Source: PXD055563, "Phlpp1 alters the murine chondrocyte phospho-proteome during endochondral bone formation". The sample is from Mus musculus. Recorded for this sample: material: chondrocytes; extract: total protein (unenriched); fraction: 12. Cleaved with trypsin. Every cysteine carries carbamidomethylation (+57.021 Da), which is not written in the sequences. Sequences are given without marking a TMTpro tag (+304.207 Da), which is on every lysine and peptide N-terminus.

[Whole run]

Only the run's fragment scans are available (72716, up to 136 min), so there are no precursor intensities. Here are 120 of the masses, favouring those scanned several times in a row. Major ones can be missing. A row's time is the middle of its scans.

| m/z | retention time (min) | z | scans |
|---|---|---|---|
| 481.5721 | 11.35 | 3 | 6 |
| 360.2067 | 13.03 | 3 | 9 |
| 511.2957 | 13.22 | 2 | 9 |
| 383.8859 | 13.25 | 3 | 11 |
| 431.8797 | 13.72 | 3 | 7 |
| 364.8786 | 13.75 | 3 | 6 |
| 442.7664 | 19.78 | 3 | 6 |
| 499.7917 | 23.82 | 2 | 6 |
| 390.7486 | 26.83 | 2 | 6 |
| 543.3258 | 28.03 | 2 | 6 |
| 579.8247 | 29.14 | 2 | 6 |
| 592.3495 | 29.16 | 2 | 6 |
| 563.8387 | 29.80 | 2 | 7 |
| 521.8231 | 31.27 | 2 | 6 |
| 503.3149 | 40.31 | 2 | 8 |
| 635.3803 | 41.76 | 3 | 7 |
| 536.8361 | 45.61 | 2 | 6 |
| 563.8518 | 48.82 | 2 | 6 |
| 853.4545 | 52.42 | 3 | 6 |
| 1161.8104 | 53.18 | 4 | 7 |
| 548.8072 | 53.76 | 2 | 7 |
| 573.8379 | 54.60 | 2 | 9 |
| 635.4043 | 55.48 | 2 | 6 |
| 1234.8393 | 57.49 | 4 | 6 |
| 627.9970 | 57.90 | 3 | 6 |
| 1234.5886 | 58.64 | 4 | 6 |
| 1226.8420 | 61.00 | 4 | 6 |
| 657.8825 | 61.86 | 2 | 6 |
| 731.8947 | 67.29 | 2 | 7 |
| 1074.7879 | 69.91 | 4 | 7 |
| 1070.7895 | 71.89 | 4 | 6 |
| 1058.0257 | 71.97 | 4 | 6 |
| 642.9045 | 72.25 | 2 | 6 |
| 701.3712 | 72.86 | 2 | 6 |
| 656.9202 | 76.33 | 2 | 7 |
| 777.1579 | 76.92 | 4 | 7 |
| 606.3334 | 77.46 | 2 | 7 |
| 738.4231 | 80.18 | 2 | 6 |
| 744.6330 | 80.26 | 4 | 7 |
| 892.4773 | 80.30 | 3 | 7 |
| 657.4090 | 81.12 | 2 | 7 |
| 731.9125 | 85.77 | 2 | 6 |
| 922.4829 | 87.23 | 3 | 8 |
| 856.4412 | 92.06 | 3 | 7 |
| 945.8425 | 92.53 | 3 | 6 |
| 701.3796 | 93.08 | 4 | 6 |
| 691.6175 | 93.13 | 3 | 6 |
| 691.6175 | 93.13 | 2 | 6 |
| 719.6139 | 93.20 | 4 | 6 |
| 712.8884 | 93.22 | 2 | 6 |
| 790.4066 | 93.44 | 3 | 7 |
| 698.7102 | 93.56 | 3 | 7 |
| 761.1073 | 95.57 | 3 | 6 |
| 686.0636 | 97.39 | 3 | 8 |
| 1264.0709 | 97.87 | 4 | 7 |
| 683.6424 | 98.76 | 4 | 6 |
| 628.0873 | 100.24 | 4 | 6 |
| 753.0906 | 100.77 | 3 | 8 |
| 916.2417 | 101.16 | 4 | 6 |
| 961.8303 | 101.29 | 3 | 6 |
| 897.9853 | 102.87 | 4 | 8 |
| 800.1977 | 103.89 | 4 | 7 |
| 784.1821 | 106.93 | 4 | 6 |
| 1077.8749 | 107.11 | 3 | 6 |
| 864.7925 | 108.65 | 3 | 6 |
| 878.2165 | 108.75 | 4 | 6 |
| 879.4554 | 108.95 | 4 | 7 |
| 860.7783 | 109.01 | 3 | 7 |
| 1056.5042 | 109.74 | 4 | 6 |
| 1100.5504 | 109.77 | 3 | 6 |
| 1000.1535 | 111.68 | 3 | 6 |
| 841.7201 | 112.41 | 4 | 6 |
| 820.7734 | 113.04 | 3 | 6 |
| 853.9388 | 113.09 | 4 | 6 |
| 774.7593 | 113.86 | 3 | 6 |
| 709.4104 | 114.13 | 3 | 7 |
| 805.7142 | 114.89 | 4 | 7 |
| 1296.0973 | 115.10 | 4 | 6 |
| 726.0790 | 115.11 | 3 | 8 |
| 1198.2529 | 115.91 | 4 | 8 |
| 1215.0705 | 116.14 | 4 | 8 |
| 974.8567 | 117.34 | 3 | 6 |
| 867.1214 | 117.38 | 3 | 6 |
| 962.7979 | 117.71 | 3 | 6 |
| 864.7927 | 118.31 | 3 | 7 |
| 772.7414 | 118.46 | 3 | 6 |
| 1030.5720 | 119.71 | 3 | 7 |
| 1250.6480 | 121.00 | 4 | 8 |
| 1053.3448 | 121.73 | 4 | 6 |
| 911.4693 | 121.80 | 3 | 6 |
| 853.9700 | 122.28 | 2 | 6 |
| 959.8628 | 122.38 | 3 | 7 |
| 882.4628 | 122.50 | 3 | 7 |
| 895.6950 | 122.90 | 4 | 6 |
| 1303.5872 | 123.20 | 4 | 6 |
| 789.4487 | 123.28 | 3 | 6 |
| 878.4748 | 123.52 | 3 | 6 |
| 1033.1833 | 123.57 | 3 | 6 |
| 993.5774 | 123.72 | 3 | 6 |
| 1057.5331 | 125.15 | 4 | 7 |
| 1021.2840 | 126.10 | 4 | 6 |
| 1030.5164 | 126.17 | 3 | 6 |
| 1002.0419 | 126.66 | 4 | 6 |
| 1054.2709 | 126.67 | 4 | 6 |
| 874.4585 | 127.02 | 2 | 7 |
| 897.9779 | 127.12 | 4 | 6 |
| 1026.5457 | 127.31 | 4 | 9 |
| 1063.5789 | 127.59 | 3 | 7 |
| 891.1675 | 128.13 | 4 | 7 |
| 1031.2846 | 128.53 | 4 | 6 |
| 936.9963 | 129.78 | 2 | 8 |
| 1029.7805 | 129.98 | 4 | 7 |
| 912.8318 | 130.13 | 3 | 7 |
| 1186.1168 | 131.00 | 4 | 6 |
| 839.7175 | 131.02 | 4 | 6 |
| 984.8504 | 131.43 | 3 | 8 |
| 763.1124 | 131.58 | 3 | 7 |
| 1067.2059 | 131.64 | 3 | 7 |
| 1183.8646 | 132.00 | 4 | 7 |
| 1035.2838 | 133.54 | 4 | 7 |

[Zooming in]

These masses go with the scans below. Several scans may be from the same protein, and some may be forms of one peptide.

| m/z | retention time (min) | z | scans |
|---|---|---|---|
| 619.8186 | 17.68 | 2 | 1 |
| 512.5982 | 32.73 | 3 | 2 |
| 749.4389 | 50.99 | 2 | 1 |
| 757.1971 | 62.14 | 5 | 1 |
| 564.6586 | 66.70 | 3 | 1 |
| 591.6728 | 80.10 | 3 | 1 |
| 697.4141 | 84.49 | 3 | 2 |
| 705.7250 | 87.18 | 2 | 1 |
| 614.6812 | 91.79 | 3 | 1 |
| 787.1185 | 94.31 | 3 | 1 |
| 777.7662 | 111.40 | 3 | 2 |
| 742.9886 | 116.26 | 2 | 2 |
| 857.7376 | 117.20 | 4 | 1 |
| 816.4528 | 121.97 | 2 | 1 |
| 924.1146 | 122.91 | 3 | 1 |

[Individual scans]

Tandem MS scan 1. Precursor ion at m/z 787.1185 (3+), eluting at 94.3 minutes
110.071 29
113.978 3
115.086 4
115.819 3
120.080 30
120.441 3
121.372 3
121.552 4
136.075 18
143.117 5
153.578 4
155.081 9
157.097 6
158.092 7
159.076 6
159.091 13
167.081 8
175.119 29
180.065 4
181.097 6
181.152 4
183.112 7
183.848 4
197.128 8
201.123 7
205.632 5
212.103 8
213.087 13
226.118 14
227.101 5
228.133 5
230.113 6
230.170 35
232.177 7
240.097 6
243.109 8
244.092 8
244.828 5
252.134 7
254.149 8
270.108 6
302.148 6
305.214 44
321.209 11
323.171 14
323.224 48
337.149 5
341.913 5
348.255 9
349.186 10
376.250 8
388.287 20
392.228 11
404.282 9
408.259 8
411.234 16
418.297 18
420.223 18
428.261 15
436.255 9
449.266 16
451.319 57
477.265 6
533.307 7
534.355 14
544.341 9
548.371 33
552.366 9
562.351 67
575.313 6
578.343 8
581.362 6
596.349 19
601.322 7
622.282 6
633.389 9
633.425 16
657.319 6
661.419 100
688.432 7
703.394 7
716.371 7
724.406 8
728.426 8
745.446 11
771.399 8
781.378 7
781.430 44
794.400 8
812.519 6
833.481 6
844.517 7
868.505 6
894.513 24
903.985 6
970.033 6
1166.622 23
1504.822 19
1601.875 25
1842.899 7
Sequences that fit:
  GSLVPPPGALGGSALGGAPAPGVR | 99%
Source protein: MAP kinase-activated protein kinase 3 (Mapkapk3, Q3UMW7)
Assignments:
y1-NH3	158.092
y1	175.119
internal PGA	226.118
internal LGG	228.133
internal PPG	252.134
internal PGV	254.149
whole tag	305.214
internal PPGA	323.171
internal PPPG	349.186
y4-NH3	411.234
internal PPPGA	420.223
y4	428.261
internal PPGAL	436.255
b2	449.266
internal PPPGAL	533.307
a3	534.355
b3-H2O	544.341
b3	562.351
y6	596.349
a4	633.425
b4	661.419
y8	724.406
y9	781.430
y10	894.513
y14	1166.622
y18	1504.822
y19	1601.875

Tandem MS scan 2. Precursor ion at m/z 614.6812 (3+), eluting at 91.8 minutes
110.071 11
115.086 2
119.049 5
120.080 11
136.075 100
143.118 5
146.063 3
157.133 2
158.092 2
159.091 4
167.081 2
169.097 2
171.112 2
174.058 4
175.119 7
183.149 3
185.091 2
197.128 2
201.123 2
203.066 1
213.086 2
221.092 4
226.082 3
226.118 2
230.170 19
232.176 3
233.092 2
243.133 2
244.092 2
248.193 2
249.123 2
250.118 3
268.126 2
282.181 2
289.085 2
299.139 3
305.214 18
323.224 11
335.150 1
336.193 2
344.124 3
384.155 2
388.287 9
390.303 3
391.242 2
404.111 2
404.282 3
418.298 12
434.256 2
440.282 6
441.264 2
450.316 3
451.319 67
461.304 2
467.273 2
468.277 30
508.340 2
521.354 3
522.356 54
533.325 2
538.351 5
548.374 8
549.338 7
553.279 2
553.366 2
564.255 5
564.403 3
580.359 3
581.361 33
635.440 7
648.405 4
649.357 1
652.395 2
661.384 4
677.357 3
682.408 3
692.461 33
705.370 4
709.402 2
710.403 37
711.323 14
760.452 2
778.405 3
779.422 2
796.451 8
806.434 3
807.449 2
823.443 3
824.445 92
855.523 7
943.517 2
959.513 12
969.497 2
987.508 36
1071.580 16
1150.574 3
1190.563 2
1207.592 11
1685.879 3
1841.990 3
Sequences that fit:
  YLENYYGLAK | 99%
Source protein: Stromelysin-1 (Mmp3, P28862)
Assignments:
Y immonium	136.075
internal GL-CO	143.118
internal GL	171.112
internal YG	221.092
internal EN-H2O	226.082
internal LE	243.133
internal EN	244.092
whole tag	305.214
internal YYG	384.155
a1	440.282
y1	451.319
b1	468.277
y2	522.356
a2	553.366
b2	581.361
y3	635.440
a3	682.408
y4	692.461
b3	710.403
a4	796.451
b4-H2O	806.434
b4	824.445
y5	855.523
a5	959.513
b5-H2O	969.497
b5	987.508
b6	1150.574
b7-NH3	1190.563
b7	1207.592

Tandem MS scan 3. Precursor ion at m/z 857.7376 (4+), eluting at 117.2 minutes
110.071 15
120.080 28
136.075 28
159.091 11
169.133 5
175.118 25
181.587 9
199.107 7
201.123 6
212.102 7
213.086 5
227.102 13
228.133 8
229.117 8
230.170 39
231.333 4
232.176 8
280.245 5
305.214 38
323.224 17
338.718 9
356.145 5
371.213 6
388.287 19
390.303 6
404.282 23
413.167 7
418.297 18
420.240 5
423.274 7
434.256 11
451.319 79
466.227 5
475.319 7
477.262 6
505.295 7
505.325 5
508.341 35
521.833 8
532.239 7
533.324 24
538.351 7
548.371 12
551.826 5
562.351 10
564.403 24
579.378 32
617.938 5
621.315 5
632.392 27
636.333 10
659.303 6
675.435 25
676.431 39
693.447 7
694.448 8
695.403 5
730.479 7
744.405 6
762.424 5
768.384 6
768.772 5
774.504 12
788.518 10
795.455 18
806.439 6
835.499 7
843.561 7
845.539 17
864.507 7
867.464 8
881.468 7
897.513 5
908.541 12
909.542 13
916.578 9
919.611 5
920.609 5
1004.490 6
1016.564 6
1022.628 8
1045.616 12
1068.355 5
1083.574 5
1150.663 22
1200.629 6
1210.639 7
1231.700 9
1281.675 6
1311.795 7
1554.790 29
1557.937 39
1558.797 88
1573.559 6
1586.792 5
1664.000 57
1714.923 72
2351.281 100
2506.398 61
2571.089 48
Sequences that fit:
  LGSLVAAEWKPEEGFVELTSPAGK | 99%
Source protein: tRNA-splicing endonuclease subunit Sen54 (Tsen54, Q8C2A2)
Assignments:
F immonium	120.080
W immonium	159.091
whole tag	305.214
y4²⁺	338.718
internal PEE	356.145
a1	390.303
internal PEEG	413.167
b1	418.297
y1	451.319
b2	475.319
y2	508.341
b3	562.351
y3	579.378
internal PEEGFV	659.303
b4	675.435
y4	676.431
b5	774.504
b6	845.539
y6	864.507
b7	916.578
b8	1045.616
b9	1231.700
b10	1664.000
Likely co-fragmented peptide: EAMVAFFNAAIAR, charge 2, m/z 857.97; its peaks: y1 175.118, b2 505.295, b3 636.333, y7 762.424, b5 806.439, y11 1210.639, y12 1281.675

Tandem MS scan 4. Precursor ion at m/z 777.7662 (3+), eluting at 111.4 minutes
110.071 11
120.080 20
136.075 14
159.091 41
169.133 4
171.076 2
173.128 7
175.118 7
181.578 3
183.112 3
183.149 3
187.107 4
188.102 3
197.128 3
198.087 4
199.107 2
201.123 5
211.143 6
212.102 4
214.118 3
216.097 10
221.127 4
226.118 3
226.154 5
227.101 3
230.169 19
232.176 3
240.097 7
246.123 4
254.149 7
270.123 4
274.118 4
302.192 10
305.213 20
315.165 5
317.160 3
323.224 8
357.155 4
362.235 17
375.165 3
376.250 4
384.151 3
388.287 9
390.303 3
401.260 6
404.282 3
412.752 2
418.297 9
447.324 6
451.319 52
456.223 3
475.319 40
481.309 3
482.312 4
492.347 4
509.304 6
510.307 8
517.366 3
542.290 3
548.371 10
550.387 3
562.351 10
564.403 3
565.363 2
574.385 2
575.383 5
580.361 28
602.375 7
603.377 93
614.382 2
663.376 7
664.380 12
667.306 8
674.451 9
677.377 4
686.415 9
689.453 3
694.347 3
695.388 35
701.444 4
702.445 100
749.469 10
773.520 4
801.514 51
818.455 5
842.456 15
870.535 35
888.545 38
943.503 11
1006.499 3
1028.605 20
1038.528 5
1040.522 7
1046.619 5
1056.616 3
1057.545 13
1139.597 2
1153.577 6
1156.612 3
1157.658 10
Sequences that fit:
  GIQVVSWTVNTFDEK | 99%
Source protein: Glycerophosphodiester phosphodiesterase 1 (Gde1, Q9JL56)
Assignments:
F immonium	120.080
W immonium	159.091
internal TV-CO	173.128
internal TV-H2O	183.112
internal VS	187.107
internal NT-CO	188.102
internal NT-H2O	198.087
internal TV	201.123
internal VN	214.118
internal NT	216.097
internal SW-CO	246.123
internal SW	274.118
whole tag	305.213
internal TVN	315.165
internal SWT-H2O	357.155
b1	362.235
internal SWT	375.165
a2	447.324
y1	451.319
b2	475.319
y2-H2O	562.351
a3	575.383
y2	580.361
b3	603.377
a4	674.451
y3-H2O	677.377
y3	695.388
b4	702.445
a5	773.520
b5	801.514
y4	842.456
b6-H2O	870.535
b6	888.545
y5	943.503
y6-NH3	1040.522
b7-H2O	1056.616
y6	1057.545
y7-NH3	1139.597
y7	1156.612
b8-H2O	1157.658

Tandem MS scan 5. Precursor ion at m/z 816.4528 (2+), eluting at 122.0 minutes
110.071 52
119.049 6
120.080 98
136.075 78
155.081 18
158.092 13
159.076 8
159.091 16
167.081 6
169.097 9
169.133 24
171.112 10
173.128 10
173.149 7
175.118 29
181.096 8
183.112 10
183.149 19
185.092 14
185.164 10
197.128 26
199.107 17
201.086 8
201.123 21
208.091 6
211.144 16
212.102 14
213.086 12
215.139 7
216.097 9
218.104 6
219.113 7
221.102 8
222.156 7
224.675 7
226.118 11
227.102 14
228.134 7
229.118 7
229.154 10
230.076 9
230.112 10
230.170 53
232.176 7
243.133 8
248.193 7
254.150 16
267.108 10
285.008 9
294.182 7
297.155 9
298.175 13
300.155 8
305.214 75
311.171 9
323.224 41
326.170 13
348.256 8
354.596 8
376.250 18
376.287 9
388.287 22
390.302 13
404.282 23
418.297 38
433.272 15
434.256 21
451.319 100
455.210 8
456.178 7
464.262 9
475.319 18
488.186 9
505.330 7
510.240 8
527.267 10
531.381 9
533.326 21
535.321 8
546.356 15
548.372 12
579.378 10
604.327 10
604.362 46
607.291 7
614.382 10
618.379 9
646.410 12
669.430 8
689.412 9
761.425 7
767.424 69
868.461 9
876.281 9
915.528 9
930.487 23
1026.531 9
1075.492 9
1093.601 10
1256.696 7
Sequences that fit: no reliable match

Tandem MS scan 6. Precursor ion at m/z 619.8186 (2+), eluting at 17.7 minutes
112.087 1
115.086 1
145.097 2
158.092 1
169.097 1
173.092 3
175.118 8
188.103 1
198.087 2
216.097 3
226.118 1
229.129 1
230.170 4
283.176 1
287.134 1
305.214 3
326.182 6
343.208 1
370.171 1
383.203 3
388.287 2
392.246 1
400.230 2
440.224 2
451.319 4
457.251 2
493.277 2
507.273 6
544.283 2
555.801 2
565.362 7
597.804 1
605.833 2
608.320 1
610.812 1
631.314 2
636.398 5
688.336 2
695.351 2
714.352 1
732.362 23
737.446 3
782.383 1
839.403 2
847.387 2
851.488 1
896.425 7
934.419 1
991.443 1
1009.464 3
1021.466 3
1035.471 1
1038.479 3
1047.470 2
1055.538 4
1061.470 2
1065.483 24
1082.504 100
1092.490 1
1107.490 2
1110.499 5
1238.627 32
Sequences that fit:
  SDTSSGGPAR | 99%
Source protein: Protein transport protein Sec61 subunit alpha isoform 1 (Sec61a1, P61620)
Assignments:
R-NH3 immonium	112.087
y1-NH3	158.092
y1	175.118
internal GPA	226.118
y5²⁺	229.129
whole tag	305.214
y3-NH3	326.182
y3	343.208
y4-NH3	383.203
b1	392.246
y4	400.230
y5-NH3	440.224
y5	457.251
b2	507.273
y6	544.283
b3	608.320
precursor-H2O²⁺	610.812
y7	631.314
b4	695.351
y8-H2O	714.352
y8	732.362
b5	782.383
b6	839.403
y9	847.387
b7	896.425
precursor	1238.627

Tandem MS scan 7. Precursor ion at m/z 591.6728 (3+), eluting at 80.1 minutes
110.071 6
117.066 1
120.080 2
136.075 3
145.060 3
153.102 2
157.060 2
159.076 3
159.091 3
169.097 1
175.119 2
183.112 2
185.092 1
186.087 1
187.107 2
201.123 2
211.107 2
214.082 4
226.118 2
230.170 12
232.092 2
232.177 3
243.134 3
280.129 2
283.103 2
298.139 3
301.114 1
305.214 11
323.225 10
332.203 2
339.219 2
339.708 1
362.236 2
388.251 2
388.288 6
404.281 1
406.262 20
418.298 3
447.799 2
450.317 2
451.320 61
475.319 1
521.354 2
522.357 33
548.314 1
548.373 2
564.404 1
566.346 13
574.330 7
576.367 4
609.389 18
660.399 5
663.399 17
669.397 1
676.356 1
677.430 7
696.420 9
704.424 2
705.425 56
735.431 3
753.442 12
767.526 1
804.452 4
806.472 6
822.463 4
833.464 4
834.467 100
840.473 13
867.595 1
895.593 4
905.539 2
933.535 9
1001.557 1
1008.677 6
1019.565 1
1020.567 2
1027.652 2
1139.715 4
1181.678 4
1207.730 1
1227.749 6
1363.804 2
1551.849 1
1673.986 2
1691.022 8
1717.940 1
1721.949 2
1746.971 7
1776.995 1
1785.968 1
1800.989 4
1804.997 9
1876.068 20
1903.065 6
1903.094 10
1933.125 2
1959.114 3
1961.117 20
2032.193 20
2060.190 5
Sequences that fit:
  TWIEVSGSSAK | 99%
Source protein: Protein transport protein Sec61 subunit alpha isoform 1 (Sec61a1, P61620) (or a close relative)
Assignments:
internal SG-CO	117.066
internal SG	145.060
internal SA	159.076
W immonium	159.091
internal VS-H2O	169.097
internal VS	187.107
internal SGS-H2O	214.082
internal SGS	232.092
internal IE	243.134
whole tag	305.214
y4-H2O²⁺	339.708
b1	406.262
y1	451.320
y2	522.357
b2-H2O	574.330
y3	609.389
a3	677.430
y4	696.420
b3	705.425
y5-H2O	735.431
y5	753.442
a4	806.472
y6-H2O	822.463
b4	834.467
y6	840.473
a5	905.539
b5	933.535
b6	1020.567
y9	1181.678

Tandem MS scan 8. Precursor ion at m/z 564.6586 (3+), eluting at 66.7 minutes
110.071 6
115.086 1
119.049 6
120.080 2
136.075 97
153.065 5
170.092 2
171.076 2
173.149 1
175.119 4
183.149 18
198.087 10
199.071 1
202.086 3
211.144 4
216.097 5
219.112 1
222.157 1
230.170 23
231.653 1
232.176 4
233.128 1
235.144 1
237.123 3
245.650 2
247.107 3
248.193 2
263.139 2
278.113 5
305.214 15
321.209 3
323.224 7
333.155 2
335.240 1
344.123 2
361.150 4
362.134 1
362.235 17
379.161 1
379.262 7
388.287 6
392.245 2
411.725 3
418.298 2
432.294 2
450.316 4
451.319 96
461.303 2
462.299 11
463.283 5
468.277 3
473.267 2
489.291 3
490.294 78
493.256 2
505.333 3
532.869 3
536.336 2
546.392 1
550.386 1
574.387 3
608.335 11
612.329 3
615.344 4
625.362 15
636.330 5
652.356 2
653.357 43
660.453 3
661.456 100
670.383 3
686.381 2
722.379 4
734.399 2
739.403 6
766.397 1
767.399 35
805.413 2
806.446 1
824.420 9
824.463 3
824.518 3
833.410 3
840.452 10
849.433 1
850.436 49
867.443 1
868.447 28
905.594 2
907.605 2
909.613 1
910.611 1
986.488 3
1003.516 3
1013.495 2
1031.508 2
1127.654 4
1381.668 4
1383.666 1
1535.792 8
Sequences that fit:
  GQYNTYPIK | 99%
Source protein: Protein transport protein Sec61 subunit alpha isoform 1 (Sec61a1, P61620)
Assignments:
Y immonium	136.075
internal PI-CO	183.149
internal NT-H2O	198.087
internal PI	211.144
internal NT	216.097
internal YN	278.113
whole tag	305.214
internal YNT-H2O	361.150
b1	362.235
internal YNT	379.161
y1	451.319
a2	462.299
y5²⁺	463.283
b2-NH3	473.267
b2	490.294
y2-H2O	546.392
a3	625.362
b3-NH3	636.330
b3	653.357
y3	661.456
a4	739.403
b4	767.399
y4	824.518
a5	840.452
b5-H2O	850.436
b5	868.447
a6	1003.516
b6-H2O	1013.495
b6	1031.508

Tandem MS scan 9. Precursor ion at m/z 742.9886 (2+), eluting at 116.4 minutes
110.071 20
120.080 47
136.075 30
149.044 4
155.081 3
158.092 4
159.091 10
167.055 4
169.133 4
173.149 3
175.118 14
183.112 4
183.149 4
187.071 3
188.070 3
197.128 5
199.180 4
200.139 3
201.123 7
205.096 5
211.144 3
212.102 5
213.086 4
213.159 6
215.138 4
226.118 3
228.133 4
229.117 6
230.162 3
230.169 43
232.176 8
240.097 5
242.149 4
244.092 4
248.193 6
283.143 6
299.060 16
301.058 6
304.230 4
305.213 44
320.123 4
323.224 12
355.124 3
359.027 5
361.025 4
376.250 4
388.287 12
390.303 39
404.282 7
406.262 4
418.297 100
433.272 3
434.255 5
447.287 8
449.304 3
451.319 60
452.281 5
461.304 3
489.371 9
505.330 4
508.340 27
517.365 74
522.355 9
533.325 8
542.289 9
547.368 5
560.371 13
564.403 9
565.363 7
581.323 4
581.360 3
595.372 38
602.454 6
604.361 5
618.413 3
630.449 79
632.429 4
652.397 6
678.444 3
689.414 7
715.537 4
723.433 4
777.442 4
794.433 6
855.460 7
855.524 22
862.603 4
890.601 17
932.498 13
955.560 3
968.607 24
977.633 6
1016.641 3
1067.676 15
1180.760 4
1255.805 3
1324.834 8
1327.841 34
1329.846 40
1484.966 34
Sequences that fit:
  LVLLFSGK | 98%
Source protein: Phosphomevalonate kinase (Pmvk, Q9D1G2)
Assignments:
F immonium	120.080
internal VL	213.159
whole tag	305.213
a1	390.303
b1	418.297
y1	451.319
a2	489.371
y2	508.340
b2	517.365
y3	595.372
a3	602.454
b3	630.449
y5	855.524
a5	862.603
b5	890.601
y6	968.607
b6	977.633
b7-H2O	1016.641
y7	1067.676
precursor	1484.966

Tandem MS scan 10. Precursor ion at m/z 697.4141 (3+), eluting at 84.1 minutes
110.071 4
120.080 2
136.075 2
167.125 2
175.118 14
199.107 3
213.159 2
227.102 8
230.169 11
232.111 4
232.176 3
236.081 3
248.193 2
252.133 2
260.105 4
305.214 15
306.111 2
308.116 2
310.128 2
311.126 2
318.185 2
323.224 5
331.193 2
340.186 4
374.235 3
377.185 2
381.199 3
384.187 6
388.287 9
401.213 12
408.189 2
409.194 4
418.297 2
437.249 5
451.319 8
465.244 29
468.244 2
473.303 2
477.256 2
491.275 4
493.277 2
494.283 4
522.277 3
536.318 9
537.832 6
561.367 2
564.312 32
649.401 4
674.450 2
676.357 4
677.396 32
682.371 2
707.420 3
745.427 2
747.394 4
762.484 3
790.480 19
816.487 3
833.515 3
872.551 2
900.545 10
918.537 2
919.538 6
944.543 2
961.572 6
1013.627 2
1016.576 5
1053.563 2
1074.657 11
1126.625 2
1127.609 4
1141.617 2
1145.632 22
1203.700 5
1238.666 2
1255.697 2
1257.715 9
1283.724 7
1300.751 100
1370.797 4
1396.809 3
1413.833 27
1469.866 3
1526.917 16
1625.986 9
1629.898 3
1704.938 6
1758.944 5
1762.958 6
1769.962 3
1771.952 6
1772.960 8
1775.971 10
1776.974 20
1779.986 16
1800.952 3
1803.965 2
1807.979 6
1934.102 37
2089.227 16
Sequences that fit:
  CVILPEIQKPER | 99%
Source protein: Protein transport protein Sec61 subunit alpha isoform 1 (Sec61a1, P61620)
Assignments:
y1	175.118
internal PE-CO	199.107
internal VI	213.159
internal PE	227.102
whole tag	305.214
internal LPE	340.186
y3-NH3	384.187
y3	401.213
a1	437.249
b1	465.244
internal PEIQ	468.244
a2	536.318
y6²⁺	537.832
internal QK	561.367
b2	564.312
a3	649.401
internal IQK	674.450
b3	677.396
y9²⁺	707.420
a4	762.484
b4	790.480
y4-NH3	816.487
y4	833.515
internal PEIQK	900.545
y5-NH3	944.543
y5	961.572
b6	1016.576
y6	1074.657
y7	1203.700
b8	1257.715
y8-NH3	1283.724
y8	1300.751
y9-NH3	1396.809
y9	1413.833
y10	1526.917
y11	1625.986

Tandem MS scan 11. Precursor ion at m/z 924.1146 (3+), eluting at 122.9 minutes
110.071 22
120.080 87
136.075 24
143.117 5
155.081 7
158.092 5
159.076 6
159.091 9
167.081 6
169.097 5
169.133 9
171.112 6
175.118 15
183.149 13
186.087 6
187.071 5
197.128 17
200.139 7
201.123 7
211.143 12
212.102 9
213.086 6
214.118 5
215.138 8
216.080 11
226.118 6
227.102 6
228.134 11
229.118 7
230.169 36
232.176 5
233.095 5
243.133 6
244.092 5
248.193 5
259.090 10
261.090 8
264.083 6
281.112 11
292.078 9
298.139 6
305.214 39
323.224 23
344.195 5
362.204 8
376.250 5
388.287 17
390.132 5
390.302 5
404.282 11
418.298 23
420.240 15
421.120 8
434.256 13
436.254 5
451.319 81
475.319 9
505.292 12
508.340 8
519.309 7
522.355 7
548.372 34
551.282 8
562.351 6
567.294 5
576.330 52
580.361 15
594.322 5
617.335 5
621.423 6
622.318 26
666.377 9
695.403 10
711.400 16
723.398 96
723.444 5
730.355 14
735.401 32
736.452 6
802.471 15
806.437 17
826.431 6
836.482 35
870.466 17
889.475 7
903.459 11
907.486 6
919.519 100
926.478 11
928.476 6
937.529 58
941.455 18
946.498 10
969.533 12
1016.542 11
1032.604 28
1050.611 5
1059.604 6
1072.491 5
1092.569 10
Sequences that fit:
  EAAFLTIVCMEEMDDMEK | 99%
Source protein: Gamma-interferon-inducible lysosomal thiol reductase (Ifi30, Q9ESY9)
Assignments:
F immonium	120.080
internal LT-H2O	197.128
internal LT	215.138
internal ME-CO	233.095
internal EE	259.090
internal ME	261.090
internal CM-CO	264.083
internal CM	292.078
whole tag	305.214
internal FLT-H2O	344.195
internal FLT	362.204
internal MEE	390.132
internal CME	421.120
b1	434.256
y1	451.319
b2	505.292
y2-H2O	562.351
b3	576.330
y2	580.361
a4	695.403
y3	711.400
b4	723.398
y4	826.431
b5	836.482
b6-H2O	919.519
b6	937.529
y5	941.455
b7-H2O	1032.604
b7	1050.611
y6	1072.491

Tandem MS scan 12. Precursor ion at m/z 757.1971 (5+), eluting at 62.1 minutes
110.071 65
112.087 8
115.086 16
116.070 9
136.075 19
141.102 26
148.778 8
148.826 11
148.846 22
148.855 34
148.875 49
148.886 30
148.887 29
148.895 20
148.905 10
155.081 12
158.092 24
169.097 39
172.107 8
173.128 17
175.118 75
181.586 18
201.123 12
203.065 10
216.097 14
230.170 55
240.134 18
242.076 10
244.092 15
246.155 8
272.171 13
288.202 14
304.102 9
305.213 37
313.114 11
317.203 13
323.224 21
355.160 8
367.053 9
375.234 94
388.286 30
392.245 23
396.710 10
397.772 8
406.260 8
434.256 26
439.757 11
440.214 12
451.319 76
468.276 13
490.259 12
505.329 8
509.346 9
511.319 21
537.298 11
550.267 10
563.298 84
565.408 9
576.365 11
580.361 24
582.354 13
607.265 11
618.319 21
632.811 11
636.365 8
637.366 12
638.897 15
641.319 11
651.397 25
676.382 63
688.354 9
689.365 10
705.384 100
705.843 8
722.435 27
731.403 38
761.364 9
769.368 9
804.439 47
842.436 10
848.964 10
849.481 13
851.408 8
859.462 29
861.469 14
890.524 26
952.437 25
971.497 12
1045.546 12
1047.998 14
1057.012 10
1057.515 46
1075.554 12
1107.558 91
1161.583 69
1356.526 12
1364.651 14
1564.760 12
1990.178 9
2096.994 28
Sequences that fit:
  EELQAN[Deamidated]GSAPAADKEEPASGSAATPAAAEK | 90%
Source protein: Myristoylated alanine-rich C-kinase substrate (Marcks, P26645)
Assignments:
whole tag	305.213
a1	406.260
b1	434.256
y1	451.319
b2	563.298
y2	580.361
y3	651.397
b3	676.382
y4	722.435
b4	804.439
y6	890.524

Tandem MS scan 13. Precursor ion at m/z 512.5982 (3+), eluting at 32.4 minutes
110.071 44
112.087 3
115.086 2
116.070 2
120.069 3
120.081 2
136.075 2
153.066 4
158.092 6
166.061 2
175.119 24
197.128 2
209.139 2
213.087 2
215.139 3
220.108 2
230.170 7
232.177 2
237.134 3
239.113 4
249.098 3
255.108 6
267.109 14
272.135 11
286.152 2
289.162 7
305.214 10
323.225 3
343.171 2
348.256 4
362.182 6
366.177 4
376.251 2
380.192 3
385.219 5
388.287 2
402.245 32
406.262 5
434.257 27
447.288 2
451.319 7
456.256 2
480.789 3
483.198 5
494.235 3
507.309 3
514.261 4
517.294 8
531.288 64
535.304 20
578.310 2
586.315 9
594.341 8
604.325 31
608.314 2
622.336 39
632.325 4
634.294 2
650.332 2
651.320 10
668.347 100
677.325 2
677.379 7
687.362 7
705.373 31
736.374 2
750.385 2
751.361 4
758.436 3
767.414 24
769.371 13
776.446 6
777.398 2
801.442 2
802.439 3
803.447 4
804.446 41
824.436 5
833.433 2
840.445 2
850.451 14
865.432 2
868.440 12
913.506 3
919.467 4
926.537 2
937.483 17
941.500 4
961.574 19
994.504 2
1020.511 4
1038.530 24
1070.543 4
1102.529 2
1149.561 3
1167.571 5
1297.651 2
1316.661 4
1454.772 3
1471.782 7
Sequences that fit:
  ETSM[Oxidation]VHELNR | 99%
Source protein: Protein transport protein Sec61 subunit alpha isoform 1 (Sec61a1, P61620)
Assignments:
H immonium	110.071
R-NH3 immonium	112.087
y1-NH3	158.092
y1	175.119
internal VH-CO	209.139
internal VH	237.134
internal HE-CO	239.113
internal HE-H2O	249.098
internal HE	267.109
y2-NH3	272.135
y2	289.162
whole tag	305.214
internal HEL-H2O	362.182
internal VHE	366.177
internal HEL	380.192
y3-NH3	385.219
y3	402.245
a1	406.262
b1	434.257
internal HELN	494.235
a2	507.309
y4-NH3	514.261
b2-H2O	517.294
y4	531.288
b2	535.304
a3	594.341
b3-H2O	604.325
b3	622.336
y5-H2O	650.332
y5-NH3	651.320
y5	668.347
b4-CH4SO	705.373
y6-NH3	750.385
b4-H2O	751.361
y6	767.414
b4	769.371
b5-CH4SO	804.446
a5	840.445
y7-CH4SO	850.451
b5	868.440
y8-CH4SO	937.483
b6-CH4SO	941.500
y9-CH4SO	1038.530
b7-CH4SO	1070.543
y9	1102.529

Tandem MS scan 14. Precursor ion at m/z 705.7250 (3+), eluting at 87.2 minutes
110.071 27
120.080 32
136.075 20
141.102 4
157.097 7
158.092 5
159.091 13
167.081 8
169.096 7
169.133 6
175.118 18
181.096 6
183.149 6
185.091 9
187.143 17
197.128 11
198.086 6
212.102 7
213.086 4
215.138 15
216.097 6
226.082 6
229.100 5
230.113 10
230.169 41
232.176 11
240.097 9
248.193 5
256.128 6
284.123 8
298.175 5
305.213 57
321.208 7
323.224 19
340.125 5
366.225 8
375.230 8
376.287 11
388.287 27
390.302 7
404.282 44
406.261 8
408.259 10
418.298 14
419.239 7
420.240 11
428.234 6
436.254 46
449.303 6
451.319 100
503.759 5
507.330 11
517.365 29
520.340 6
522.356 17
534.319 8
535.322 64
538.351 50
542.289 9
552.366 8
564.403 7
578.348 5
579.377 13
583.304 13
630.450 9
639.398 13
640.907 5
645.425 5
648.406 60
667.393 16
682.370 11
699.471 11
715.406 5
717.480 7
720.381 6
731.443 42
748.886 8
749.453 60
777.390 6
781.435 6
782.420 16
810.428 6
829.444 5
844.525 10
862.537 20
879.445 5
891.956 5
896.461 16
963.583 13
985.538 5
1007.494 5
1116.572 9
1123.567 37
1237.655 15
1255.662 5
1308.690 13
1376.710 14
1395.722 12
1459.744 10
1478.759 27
Sequences that fit:
  MVLTLTQQNDESK | 99%
Source protein: Pericentriolar material 1 protein (Pcm1, Q9R0L6)
Assignments:
whole tag	305.213
a1	408.259
b1	436.254
y1	451.319
y6-H2O²⁺	503.759
a2	507.330
y2-H2O	520.340
b2	535.322
y2	538.351
b3	648.406
y3	667.393
b4-H2O	731.443
b4	749.453
y4	782.420
b5-H2O	844.525
b5	862.537
y5	896.461
b6	963.583
y6-NH3	1007.494

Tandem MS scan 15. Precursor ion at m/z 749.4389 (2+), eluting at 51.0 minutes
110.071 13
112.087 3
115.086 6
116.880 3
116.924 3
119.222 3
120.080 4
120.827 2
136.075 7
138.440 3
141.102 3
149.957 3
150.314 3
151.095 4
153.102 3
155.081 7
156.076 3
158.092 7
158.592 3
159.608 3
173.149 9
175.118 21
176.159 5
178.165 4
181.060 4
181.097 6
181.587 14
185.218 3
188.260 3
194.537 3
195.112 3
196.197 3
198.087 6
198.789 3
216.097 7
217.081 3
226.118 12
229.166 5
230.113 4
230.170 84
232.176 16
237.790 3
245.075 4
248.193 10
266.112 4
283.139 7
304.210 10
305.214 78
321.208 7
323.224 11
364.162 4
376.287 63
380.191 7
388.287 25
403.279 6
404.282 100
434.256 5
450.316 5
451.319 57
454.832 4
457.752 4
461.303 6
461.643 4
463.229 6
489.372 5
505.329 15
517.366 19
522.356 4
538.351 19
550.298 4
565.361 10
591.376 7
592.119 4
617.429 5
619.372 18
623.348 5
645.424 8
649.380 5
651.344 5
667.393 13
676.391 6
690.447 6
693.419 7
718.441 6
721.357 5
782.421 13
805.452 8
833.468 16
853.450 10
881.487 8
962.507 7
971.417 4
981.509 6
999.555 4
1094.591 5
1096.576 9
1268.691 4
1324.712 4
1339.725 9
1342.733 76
Sequences that fit:
  VIQCQNK | 99%
Source protein: Store-operated calcium entry-associated regulatory factor (Saraf, Q8R3Q0)
Assignments:
whole tag	305.214
a1	376.287
b1	404.282
y1	451.319
a2	489.372
b2	517.366
y2	565.361
a3	617.429
b3	645.424
y3-NH3	676.391
y3	693.419
b4	805.452
y4	853.450
y5	981.509
y6	1094.591
Likely co-fragmented peptide: VTNVDESK, charge 2, m/z 750.43; its peaks: b2 505.329, y2 538.351, b3 619.372, y3 667.393, b4 718.441, y4 782.421, b5 833.468, y5 881.487, b6 962.507, y7 1096.576

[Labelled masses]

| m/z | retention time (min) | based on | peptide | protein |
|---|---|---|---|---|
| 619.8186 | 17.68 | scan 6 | SDTSSGGPAR | Sec61a1 |
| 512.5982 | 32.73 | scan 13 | ETSM[Oxidation]VHELNR | Sec61a1 |
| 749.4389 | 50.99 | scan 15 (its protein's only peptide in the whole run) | VIQCQNK | Saraf (rests on one peptide) |
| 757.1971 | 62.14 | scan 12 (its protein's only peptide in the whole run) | EELQAN[Deamidated]GSAPAADKEEPASGSAATPAAAEK | Marcks (rests on one peptide) |
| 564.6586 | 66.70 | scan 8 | GQYNTYPIK | Sec61a1 |
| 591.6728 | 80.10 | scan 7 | TWIEVSGSSAK | Sec61a1 (or a close relative) |
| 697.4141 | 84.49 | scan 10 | CVILPEIQKPER | Sec61a1 |
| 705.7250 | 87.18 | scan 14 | MVLTLTQQNDESK | Pcm1 |
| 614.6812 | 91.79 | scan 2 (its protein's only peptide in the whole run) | YLENYYGLAK | Mmp3 (rests on one peptide) |
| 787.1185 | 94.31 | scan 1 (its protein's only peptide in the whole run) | GSLVPPPGALGGSALGGAPAPGVR | Mapkapk3 (rests on one peptide) |
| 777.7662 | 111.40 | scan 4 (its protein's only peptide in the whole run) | GIQVVSWTVNTFDEK | Gde1 (rests on one peptide) |
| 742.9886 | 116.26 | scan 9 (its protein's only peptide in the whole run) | LVLLFSGK | Pmvk (rests on one peptide) |
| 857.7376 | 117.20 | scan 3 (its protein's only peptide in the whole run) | LGSLVAAEWKPEEGFVELTSPAGK | Tsen54 (rests on one peptide) |
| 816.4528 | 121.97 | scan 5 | not assigned | - |
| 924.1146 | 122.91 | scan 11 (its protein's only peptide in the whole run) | EAAFLTIVCMEEMDDMEK | Ifi30 (rests on one peptide) |

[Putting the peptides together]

- Scans 6, 7, 8, 10 and 13: 5 peptides of Protein transport protein Sec61 subunit alpha isoform 1 (Sec61a1, P61620). These scans cover residues 13-24, 274-282, 325-334, 378-388 and 406-415 of its 476 residues. 1 of the peptides could also come from a close relative.